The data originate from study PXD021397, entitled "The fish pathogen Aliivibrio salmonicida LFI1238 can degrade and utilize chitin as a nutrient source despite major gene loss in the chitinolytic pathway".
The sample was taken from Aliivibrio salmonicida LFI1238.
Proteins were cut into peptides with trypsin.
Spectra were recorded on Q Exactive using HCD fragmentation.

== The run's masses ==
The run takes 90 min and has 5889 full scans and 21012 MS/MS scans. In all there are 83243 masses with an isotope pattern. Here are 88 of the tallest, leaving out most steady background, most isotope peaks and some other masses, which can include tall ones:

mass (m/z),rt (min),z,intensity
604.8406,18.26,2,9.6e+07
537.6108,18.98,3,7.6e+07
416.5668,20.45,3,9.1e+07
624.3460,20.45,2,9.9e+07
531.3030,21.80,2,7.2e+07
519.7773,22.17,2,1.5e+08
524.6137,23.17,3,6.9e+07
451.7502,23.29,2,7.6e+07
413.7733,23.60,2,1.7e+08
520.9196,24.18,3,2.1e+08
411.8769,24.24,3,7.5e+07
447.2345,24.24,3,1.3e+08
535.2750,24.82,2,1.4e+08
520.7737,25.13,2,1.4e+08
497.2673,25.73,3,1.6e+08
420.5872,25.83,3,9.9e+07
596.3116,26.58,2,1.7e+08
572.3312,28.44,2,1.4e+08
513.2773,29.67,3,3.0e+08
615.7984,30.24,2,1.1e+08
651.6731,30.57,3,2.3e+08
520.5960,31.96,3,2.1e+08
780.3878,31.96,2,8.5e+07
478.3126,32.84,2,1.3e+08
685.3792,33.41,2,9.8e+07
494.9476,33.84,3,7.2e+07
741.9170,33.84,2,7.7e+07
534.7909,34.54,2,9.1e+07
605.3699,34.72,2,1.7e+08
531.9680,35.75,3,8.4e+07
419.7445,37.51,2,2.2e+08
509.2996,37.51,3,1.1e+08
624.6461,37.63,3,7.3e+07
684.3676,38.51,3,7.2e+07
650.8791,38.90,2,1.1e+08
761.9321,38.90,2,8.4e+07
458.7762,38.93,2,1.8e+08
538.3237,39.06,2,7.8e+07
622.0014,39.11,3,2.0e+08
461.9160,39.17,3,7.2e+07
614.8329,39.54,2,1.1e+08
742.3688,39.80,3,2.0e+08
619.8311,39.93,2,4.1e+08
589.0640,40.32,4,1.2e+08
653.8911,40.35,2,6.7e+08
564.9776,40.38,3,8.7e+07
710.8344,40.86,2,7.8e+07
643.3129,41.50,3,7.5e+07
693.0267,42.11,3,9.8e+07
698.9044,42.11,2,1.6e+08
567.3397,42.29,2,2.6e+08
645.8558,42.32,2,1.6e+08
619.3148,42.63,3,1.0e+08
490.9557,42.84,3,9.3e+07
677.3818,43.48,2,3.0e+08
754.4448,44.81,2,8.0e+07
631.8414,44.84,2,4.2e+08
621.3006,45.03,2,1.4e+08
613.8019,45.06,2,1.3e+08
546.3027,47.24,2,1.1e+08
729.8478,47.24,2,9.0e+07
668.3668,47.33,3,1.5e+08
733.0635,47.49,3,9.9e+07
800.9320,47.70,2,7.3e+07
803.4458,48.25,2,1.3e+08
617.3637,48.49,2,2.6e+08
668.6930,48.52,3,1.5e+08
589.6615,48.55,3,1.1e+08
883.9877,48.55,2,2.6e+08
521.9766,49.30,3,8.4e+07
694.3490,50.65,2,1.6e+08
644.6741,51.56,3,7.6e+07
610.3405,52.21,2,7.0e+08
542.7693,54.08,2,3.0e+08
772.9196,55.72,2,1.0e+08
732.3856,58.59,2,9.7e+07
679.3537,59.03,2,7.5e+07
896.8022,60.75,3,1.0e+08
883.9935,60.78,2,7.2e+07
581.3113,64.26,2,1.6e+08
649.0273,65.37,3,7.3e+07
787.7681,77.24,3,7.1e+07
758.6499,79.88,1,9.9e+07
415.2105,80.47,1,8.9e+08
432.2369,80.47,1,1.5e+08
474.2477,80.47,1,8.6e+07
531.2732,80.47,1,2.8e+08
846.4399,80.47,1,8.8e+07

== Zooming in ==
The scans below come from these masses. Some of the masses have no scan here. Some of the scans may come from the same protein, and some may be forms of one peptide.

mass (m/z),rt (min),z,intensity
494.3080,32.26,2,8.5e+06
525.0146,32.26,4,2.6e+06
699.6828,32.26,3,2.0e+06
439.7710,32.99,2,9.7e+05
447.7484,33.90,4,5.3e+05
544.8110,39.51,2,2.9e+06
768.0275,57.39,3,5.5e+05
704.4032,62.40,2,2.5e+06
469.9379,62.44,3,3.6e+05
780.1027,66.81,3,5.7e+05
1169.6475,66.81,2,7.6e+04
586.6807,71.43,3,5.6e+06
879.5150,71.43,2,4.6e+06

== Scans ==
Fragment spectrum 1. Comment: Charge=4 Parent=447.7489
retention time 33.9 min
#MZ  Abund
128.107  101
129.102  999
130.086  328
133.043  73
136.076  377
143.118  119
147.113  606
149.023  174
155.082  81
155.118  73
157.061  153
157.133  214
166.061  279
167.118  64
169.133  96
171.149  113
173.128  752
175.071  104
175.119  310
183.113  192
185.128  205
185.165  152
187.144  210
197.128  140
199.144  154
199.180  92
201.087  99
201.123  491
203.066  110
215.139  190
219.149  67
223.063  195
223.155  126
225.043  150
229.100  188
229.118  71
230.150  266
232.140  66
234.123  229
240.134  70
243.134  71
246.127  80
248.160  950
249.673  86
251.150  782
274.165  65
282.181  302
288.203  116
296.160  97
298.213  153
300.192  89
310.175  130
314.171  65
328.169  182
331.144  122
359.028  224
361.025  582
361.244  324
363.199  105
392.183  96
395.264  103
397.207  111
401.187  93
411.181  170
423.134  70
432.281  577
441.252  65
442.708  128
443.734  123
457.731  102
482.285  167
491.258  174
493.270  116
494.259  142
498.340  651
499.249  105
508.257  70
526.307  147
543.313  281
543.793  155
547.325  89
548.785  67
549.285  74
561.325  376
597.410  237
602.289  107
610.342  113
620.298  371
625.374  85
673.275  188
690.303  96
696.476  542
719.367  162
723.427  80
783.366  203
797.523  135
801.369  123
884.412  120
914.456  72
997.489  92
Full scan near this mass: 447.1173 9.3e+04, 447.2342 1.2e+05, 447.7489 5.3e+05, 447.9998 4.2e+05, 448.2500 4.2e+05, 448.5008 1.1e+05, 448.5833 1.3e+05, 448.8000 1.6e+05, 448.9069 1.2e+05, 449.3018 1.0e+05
Candidate peptides: {"IHC[+57.0215]FDKIVTLEALTK": "99%"}
Ions assigned:
y1-H2O: 129.10
y1-NH3: 130.09
imm C(cam): 133.04
y1: 147.11
a2: 223.16
y2-H2O: 230.15
y2: 248.16
b2: 251.15
internal LEA-H2O: 296.16
internal LEA: 314.17
y3: 361.24
b6-H2O++: 392.18
b6++: 401.19
b3: 411.18
internal C[+57.0215]FD: 423.13
y4: 432.28
b7++: 457.73
y5-H2O: 543.31
b9-H2O++: 548.79
b9-H2O++ 13C: 549.29
y5: 561.33
b5: 673.28
b6-H2O: 783.37
b6: 801.37
b7: 914.46

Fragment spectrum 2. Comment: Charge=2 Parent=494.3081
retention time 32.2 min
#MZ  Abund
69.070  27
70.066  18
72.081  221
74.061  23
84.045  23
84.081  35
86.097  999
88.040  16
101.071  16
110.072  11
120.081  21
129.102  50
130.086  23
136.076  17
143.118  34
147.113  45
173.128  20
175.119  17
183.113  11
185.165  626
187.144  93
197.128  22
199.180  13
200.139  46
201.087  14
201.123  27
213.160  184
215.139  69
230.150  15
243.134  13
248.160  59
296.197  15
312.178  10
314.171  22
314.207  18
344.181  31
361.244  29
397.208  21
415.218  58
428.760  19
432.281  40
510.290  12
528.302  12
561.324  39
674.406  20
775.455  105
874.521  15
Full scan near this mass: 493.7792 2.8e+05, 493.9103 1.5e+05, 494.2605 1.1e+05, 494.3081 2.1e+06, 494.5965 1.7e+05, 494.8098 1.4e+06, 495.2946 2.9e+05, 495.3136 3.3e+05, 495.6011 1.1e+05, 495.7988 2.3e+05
Against scan 1, the neutral mass is about 800.36 Da lighter. The peaks in common include scan 1's y1, y2, y3, y4 and y5.
Candidate peptides: {"IVTLEALTK": "99%"}
Ions assigned:
imm V: 72.08
imm T: 74.06
imm E-H2O: 84.05
imm K-NH3: 84.08
imm L/I: 86.10
y1-H2O: 129.10
y1-NH3: 130.09
y1: 147.11
internal VT-CO: 173.13
internal VT-H2O: 183.11
a2: 185.17
internal TL-CO: 187.14
internal TL-H2O: 197.13
internal EA: 201.09
internal VT: 201.12
b2: 213.16
internal TL: 215.14
y2-H2O: 230.15
internal LE: 243.13
y2: 248.16
b3-H2O: 296.20
internal LEA: 314.17
b3: 314.21
internal TLE: 344.18
y3: 361.24
internal TLEA: 415.22
y8-H2O++: 428.76
y4: 432.28
y5: 561.32
y6: 674.41
y7: 775.46
y8: 874.52

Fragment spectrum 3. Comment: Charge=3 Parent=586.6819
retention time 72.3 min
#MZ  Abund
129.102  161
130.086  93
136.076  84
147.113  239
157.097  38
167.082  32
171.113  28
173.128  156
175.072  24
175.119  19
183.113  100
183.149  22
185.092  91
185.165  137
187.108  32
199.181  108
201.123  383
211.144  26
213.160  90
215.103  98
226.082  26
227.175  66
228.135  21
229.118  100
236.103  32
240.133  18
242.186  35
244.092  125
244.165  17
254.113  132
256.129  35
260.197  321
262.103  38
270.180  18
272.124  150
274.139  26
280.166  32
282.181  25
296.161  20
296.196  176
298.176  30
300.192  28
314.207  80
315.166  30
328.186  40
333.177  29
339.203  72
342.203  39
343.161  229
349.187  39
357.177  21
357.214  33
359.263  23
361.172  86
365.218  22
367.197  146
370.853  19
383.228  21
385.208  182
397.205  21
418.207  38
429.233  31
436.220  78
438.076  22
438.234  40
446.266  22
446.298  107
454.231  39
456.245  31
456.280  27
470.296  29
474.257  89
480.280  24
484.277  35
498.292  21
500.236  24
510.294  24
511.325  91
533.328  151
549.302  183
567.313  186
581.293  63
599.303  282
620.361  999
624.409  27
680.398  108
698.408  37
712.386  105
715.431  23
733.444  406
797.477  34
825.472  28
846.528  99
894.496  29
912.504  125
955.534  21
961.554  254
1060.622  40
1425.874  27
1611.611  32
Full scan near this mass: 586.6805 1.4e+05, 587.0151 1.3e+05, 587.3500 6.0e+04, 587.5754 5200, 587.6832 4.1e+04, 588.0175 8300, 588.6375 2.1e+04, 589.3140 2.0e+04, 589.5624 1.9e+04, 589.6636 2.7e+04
Candidate peptides: {"LSLPSSLVDLISSSVLK": "99%"}
Ions assigned:
y1-H2O: 129.10
y1-NH3: 130.09
y1: 147.11
internal PS-CO: 157.10
internal PS-H2O: 167.08
a2: 173.13
internal SS: 175.07
b2-H2O: 183.11
internal LP-CO: 183.15
internal PS: 185.09
internal LV-CO: 185.17
internal SV: 187.11
internal LI-CO: 199.18
b2: 201.12
internal LP: 211.14
internal LV: 213.16
internal VD: 215.10
internal LI: 227.18
internal DL: 229.12
y2-H2O: 242.19
internal SSS-H2O: 244.09
internal PSS-H2O: 254.11
internal SSV-H2O: 256.13
y2: 260.20
internal SSS: 262.10
internal PSS: 272.12
internal SSV: 274.14
internal SLP-H2O: 280.17
internal SLV-H2O: 282.18
b3-H2O: 296.20
internal SLP: 298.18
internal SLV: 300.19
b3: 314.21
internal LVD: 328.19
internal DLI: 342.20
y3: 359.26
internal SSSV: 361.17
internal SLPS: 385.21
internal DLIS: 429.23
y4: 446.30
a5: 470.30
b5-H2O: 480.28
internal PSSLV: 484.28
b5: 498.29
y5: 533.33
b6-H2O: 567.31
internal PSSLVD: 599.30
y6: 620.36
b7-H2O: 680.40
b7: 698.41
y7-H2O: 715.43
y7: 733.44
b8: 797.48
y8: 846.53
b9-H2O: 894.50
b9: 912.50
y9: 961.55
y10: 1060.62

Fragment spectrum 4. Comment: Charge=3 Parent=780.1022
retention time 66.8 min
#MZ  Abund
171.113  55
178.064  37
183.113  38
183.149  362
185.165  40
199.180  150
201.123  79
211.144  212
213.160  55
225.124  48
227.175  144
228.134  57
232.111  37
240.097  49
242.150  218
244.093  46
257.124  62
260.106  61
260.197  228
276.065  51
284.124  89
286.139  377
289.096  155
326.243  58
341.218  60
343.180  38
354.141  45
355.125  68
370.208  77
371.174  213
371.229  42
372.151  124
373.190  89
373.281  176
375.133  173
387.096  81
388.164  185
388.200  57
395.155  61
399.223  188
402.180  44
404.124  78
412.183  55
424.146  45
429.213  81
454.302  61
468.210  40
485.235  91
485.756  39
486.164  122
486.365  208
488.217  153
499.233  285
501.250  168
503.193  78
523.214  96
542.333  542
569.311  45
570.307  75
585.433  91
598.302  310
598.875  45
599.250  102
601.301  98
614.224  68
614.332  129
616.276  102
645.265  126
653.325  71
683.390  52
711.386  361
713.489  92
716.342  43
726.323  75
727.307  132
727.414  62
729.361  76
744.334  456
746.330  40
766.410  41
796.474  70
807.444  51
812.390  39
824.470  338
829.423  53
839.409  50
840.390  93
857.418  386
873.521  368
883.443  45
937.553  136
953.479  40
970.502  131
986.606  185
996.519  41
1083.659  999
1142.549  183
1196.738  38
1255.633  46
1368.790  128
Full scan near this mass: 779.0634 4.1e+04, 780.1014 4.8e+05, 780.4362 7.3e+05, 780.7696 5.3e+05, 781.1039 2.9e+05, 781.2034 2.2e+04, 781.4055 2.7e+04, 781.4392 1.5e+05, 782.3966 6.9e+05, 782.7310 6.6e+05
Candidate peptides: {"LQQDC[+57.0215]VLLGDLPLC[+57.0215]QVLLIK": "99%"}
Ions assigned:
internal LG: 171.11
internal LP-CO: 183.15
internal VL-CO: 185.17
internal LL-CO: 199.18
internal LP: 211.14
internal VL: 213.16
b2-NH3: 225.12
internal LL: 227.18
internal QV: 228.13
internal C[+57.0215]V-CO: 232.11
b2: 242.15
internal QD: 244.09
internal QQ: 257.12
internal C[+57.0215]V: 260.11
y2: 260.20
internal DC[+57.0215]: 276.07
internal LGD: 286.14
internal C[+57.0215]Q: 289.10
internal VLL: 326.24
internal QVL: 341.22
b3: 370.21
internal PLC[+57.0215]: 371.17
internal QQD: 372.15
internal C[+57.0215]VL: 373.19
y3: 373.28
internal DC[+57.0215]V: 375.13
internal C[+57.0215]QV: 388.16
internal LLGD: 399.22
internal LC[+57.0215]Q: 402.18
internal QDC[+57.0215]: 404.12
internal QVLL: 454.30
b4-NH3: 468.21
b4: 485.24
y4: 486.37
internal DC[+57.0215]VL: 488.22
internal PLC[+57.0215]Q: 499.23
internal LC[+57.0215]QV: 501.25
internal QDC[+57.0215]V: 503.19
y9++: 542.33
y5: 585.43
internal PLC[+57.0215]QV: 598.30
y10++: 598.88
b5: 645.27
internal PLC[+57.0215]QVL: 711.39
y6: 713.49
a6: 716.34
b6-H2O: 726.32
b6-NH3: 727.31
b6: 744.33
a7: 829.42
b7-H2O: 839.41
b7-NH3: 840.39
b7: 857.42
y7: 873.52
b8-NH3: 953.48
b8: 970.50
y8: 986.61
y9: 1083.66
b10: 1142.55
y10: 1196.74
b11: 1255.63
y12: 1368.79

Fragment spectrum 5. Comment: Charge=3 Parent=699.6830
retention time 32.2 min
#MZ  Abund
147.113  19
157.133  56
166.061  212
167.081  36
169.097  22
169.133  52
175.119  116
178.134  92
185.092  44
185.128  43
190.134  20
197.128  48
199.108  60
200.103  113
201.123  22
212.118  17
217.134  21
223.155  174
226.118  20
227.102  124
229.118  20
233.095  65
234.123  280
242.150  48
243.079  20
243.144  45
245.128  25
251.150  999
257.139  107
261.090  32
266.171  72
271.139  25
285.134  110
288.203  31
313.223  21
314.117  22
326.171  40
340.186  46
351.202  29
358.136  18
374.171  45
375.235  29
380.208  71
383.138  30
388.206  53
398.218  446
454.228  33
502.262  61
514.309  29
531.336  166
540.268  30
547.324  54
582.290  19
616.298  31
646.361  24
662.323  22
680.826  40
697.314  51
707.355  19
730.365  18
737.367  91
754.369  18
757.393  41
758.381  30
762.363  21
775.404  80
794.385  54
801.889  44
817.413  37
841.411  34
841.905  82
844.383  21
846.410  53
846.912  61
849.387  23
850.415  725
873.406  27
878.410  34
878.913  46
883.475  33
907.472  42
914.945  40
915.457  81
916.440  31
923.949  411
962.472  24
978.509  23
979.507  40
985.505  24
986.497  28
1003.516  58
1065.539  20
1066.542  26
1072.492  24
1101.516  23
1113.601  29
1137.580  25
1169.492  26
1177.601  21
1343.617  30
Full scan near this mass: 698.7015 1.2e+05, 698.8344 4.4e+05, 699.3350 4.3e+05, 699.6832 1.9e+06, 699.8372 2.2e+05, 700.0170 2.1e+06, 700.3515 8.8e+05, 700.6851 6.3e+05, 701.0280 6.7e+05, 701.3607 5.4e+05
Candidate peptides: {"LHFPEINQDLDEDSRLR": "99%"}
Ions assigned:
y1: 175.12
internal PE-CO: 199.11
internal DL-CO: 201.12
internal FP-CO: 217.13
a2: 223.16
internal PE: 227.10
internal DL: 229.12
internal FP: 245.13
b2: 251.15
internal HF-CO: 257.14
y4++: 266.17
internal HF: 285.13
y2: 288.20
internal PEI: 340.19
internal NQD: 358.14
internal FPE: 374.17
b3-H2O: 380.21
y6++: 388.21
b3: 398.22
internal PEIN: 454.23
y8++: 502.26
y4-NH3: 514.31
y4: 531.34
internal PEINQ: 582.29
y15+++: 616.30
y5: 646.36
y11++: 680.83
internal PEINQD: 697.31
y12++: 737.37
y6-H2O: 757.39
y6-NH3: 758.38
y6: 775.40
y13++: 801.89
y14-H2O++: 841.41
y14-NH3++: 841.91
y14++: 850.42
y7-NH3: 873.41
y15-H2O++: 914.95
y15++: 923.95
b8-NH3: 962.47
b8: 979.51
y8-H2O: 985.51
y8-NH3: 986.50
y8: 1003.52
y9-NH3: 1101.52
y11-NH3: 1343.62

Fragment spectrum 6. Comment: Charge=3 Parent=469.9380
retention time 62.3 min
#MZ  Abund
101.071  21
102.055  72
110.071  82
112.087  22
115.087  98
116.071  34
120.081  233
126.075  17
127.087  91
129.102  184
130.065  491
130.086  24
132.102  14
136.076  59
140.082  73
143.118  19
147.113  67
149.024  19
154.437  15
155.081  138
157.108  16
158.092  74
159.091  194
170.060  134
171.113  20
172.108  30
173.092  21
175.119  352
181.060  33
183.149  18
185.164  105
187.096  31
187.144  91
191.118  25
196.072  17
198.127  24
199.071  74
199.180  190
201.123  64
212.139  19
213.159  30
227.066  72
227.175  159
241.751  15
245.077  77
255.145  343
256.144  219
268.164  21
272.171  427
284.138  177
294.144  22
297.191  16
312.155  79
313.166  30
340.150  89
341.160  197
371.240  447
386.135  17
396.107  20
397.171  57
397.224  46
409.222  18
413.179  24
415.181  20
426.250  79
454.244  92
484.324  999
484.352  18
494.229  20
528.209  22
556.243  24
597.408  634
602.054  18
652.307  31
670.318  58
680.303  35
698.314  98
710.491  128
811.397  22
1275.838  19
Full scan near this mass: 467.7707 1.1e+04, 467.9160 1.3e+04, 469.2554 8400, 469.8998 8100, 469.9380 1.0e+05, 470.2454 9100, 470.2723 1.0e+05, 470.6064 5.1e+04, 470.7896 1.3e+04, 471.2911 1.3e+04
Candidate peptides: {"EDIGPWLILVPR": "99%"}
Ions assigned:
a1: 102.06
imm R-NH3: 112.09
internal GP-CO: 127.09
internal IG-CO: 143.12
internal GP: 155.08
y1-H2O: 157.11
y1-NH3: 158.09
imm W: 159.09
internal IG: 171.11
y1: 175.12
internal LV-CO: 185.16
internal LI-CO: 199.18
internal LV: 213.16
b2-H2O: 227.07
internal LI: 227.18
b2: 245.08
y2-NH3: 255.15
internal PW-CO: 256.14
internal IGP: 268.16
y2: 272.17
internal PW: 284.14
b3-H2O: 340.15
internal GPW: 341.16
y3: 371.24
b4-H2O: 397.17
internal PWL: 397.22
b4: 415.18
internal IGPW: 454.24
y4: 484.32
b5-H2O: 494.23
y5: 597.41
a6: 670.32
b6-H2O: 680.30
b6: 698.31
y6: 710.49
b7: 811.40

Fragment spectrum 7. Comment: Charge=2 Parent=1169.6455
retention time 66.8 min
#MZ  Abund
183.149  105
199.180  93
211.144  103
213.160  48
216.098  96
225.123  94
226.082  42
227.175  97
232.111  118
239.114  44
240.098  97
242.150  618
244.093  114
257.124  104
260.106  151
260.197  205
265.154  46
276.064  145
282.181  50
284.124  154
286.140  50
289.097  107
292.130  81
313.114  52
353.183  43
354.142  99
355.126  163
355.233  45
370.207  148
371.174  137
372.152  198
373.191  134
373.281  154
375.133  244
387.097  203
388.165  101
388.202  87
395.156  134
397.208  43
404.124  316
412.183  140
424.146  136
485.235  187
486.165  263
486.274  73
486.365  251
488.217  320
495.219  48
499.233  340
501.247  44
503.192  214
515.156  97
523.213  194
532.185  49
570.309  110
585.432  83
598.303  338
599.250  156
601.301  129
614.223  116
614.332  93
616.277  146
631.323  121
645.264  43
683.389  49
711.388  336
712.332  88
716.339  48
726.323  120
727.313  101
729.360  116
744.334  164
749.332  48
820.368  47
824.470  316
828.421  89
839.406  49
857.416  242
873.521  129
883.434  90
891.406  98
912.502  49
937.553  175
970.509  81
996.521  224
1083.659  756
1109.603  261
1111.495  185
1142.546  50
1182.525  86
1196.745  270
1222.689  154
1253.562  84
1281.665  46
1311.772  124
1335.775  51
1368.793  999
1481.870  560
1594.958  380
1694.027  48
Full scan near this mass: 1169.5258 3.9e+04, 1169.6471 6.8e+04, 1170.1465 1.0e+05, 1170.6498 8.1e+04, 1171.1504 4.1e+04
The same neutral mass as scan 4, in a different charge state and at about the same time. Shared peaks include scan 4's y2, y3, y4, y5, y7, y9, y10 and y12.
Candidate peptides: {"LQQDC[+57.0215]VLLGDLPLC[+57.0215]QVLLIK": "99%"}
Ions assigned:
b2-NH3: 225.12
b2: 242.15
y2: 260.20
internal LGD: 286.14
b3-NH3: 353.18
b3: 370.21
internal PLC[+57.0215]: 371.17
internal QQD: 372.15
internal C[+57.0215]VL: 373.19
y3: 373.28
internal DC[+57.0215]V: 375.13
internal C[+57.0215]QV: 388.17
internal QDC[+57.0215]: 404.12
b4: 485.24
internal C[+57.0215]VLL: 486.27
y4: 486.37
internal DC[+57.0215]VL: 488.22
internal PLC[+57.0215]Q: 499.23
internal LC[+57.0215]QV: 501.25
internal QDC[+57.0215]V: 503.19
internal QQDC[+57.0215]: 532.19
y5: 585.43
internal PLC[+57.0215]QV: 598.30
b5: 645.26
internal PLC[+57.0215]QVL: 711.39
a6: 716.34
b6-H2O: 726.32
b6-NH3: 727.31
b6: 744.33
b7-H2O: 839.41
b7: 857.42
y7: 873.52
b8: 970.51
y9: 1083.66
b10: 1142.55
y10: 1196.75
y11: 1311.77
y12: 1368.79
y13: 1481.87
y14: 1594.96
y15: 1694.03

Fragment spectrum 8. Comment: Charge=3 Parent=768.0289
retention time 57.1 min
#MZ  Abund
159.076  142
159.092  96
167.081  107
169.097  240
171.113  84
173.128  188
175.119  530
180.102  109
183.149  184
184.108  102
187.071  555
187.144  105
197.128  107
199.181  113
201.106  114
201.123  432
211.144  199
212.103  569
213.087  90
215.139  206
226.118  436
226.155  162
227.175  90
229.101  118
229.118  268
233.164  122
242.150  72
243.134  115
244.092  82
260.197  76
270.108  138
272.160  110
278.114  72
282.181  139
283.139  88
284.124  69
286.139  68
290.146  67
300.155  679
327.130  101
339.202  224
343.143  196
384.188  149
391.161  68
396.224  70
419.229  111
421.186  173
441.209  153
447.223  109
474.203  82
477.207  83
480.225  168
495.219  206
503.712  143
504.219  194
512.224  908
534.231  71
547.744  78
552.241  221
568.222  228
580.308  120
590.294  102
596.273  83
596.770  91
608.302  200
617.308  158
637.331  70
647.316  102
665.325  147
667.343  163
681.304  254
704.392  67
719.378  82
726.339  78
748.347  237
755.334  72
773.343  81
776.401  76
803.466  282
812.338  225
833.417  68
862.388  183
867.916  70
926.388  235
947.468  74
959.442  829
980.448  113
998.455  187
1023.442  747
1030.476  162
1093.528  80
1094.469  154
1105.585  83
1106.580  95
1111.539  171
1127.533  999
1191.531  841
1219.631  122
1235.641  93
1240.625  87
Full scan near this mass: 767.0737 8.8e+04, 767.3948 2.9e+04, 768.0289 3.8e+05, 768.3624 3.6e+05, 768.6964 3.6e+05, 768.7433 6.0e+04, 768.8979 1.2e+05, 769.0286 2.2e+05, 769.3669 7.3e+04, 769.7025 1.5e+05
Candidate peptides: no reliable match

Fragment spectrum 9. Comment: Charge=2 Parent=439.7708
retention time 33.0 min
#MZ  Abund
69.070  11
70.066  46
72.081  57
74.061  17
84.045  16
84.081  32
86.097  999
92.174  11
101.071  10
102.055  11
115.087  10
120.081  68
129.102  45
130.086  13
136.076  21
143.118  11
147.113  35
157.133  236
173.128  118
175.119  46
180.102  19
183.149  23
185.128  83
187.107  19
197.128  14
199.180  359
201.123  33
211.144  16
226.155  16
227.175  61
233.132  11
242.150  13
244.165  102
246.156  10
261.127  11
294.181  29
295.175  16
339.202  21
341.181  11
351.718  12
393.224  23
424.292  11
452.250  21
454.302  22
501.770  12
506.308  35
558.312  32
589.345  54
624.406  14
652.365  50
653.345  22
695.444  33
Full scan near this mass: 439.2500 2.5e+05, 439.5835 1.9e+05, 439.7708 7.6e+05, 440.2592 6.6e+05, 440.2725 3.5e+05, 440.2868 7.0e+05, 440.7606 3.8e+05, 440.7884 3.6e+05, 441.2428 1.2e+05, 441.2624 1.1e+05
Candidate peptides: {"LISLGTFK": "98%"}
Ions assigned:
imm T: 74.06
imm K-NH3: 84.08
imm L/I: 86.10
imm F: 120.08
y1-H2O: 129.10
y1-NH3: 130.09
y1: 147.11
internal IS-CO: 173.13
a2: 199.18
internal IS: 201.12
b2: 227.18
y2: 294.18
y4: 452.25
y6: 652.37

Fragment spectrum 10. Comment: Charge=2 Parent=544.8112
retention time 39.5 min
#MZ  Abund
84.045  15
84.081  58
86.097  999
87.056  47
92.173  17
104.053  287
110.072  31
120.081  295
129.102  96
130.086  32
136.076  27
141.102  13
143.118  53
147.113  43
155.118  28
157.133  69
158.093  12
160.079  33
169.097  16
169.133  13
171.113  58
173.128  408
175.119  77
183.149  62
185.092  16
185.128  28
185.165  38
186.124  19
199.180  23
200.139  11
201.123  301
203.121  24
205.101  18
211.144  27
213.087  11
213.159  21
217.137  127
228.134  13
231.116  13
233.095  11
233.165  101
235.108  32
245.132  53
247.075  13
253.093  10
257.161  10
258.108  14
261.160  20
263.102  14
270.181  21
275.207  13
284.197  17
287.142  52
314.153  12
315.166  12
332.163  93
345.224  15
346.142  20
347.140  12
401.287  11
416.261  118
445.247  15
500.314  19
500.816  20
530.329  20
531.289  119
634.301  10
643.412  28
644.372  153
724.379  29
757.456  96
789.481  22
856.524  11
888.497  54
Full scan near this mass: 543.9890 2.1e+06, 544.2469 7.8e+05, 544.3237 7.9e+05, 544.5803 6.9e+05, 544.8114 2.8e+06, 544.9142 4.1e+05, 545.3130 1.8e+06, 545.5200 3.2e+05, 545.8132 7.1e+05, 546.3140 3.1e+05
Candidate peptides: {"SLMLIDAAVR": "99%"}
Ions assigned:
imm L/I: 86.10
imm M: 104.05
internal AV-CO: 143.12
y1-NH3: 158.09
internal AV: 171.11
a2: 173.13
y1: 175.12
b2: 201.12
internal LM-CO: 217.14
internal LM: 245.13
y2-NH3: 257.16
internal DAA: 258.11
b3-H2O: 314.15
b3: 332.16
y3: 345.22
y4: 416.26
b4: 445.25
y5: 531.29
y6: 644.37
y7: 757.46
y8: 888.50

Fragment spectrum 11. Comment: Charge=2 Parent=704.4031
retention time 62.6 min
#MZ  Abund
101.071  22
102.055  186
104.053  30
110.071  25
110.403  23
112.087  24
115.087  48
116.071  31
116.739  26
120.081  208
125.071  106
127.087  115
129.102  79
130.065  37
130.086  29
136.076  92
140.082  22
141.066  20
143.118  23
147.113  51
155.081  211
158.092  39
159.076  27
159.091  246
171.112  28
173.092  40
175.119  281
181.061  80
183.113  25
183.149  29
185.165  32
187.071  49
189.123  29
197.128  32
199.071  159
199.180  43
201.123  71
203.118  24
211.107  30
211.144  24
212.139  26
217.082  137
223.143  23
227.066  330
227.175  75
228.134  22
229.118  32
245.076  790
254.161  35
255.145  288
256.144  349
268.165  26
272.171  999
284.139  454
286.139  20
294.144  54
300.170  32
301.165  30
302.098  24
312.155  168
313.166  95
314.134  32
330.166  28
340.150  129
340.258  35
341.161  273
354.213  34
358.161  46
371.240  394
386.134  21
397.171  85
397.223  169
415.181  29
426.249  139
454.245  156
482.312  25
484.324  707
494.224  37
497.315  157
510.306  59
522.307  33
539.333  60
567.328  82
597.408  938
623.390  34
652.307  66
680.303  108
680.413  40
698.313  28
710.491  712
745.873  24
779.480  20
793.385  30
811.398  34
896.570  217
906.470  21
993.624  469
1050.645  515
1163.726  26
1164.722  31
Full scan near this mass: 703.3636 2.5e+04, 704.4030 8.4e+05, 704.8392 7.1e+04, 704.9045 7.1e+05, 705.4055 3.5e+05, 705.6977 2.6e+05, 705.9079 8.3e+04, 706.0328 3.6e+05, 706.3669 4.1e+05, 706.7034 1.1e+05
Same neutral mass as scan 6, at another charge and at about the same time. Recurring here: scan 6's b6, b7, y1, y2, y3, y4, y5 and y6.
Candidate peptides: {"EDIGPWLILVPR": "99%"}
Ions assigned:
a1: 102.06
imm R-NH3: 112.09
internal GP-CO: 127.09
internal IG-CO: 143.12
internal GP: 155.08
y1-NH3: 158.09
imm W: 159.09
internal IG: 171.11
y1: 175.12
internal VP: 197.13
internal LI-CO: 199.18
internal DI-CO: 201.12
a2: 217.08
b2-H2O: 227.07
internal LI: 227.18
internal DI: 229.12
b2: 245.08
y2-H2O: 254.16
y2-NH3: 255.15
internal PW-CO: 256.14
internal IGP: 268.17
y2: 272.17
internal PW: 284.14
internal DIG: 286.14
internal WL: 300.17
a3: 330.17
b3-H2O: 340.15
internal LIL: 340.26
internal GPW: 341.16
y3-NH3: 354.21
b3: 358.16
y3: 371.24
b4-H2O: 397.17
internal PWL: 397.22
b4: 415.18
internal IGPW: 454.25
y4: 484.32
b5-H2O: 494.22
y8++: 497.32
internal PWLI: 510.31
y5: 597.41
internal PWLIL: 623.39
b6-H2O: 680.30
b6: 698.31
y6: 710.49
b7-H2O: 793.39
b7: 811.40
y7: 896.57
b8-H2O: 906.47
y8: 993.62
y9: 1050.65
y10: 1163.73
y10 13C: 1164.72

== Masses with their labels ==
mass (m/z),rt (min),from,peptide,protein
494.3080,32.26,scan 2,IVTLEALTK,trpE
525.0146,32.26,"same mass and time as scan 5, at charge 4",LHFPEINQDLDEDSRLR,trpE
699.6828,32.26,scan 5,LHFPEINQDLDEDSRLR,trpE
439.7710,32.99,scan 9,LISLGTFK,HIT domain-containing protein (B6EII9)
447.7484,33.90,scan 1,IHC[+57.0215]FDKIVTLEALTK,trpE
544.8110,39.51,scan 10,SLMLIDAAVR,trpE
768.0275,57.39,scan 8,unknown,-
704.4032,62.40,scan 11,EDIGPWLILVPR,HIT domain-containing protein (B6EII9)
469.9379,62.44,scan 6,EDIGPWLILVPR,HIT domain-containing protein (B6EII9)
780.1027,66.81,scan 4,LQQDC[+57.0215]VLLGDLPLC[+57.0215]QVLLIK,HIT domain-containing protein (B6EII9)
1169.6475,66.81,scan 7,LQQDC[+57.0215]VLLGDLPLC[+57.0215]QVLLIK,HIT domain-containing protein (B6EII9)
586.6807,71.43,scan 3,LSLPSSLVDLISSSVLK,trpE
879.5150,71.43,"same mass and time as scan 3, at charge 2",LSLPSSLVDLISSSVLK,trpE

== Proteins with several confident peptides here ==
- Scans 1, 2, 3, 5 and 10: 5 peptides of Anthranilate synthase component 1 (trpE, B6EJA7). These scans cover residues 72-96 and 107-140 of its 545 residues.
- Scans 4, 6, 7, 9 and 11: 3 peptides of HIT domain-containing protein (VSAL_I2174, B6EII9). These scans cover residues 9-40 and 133-140 of its 141 residues.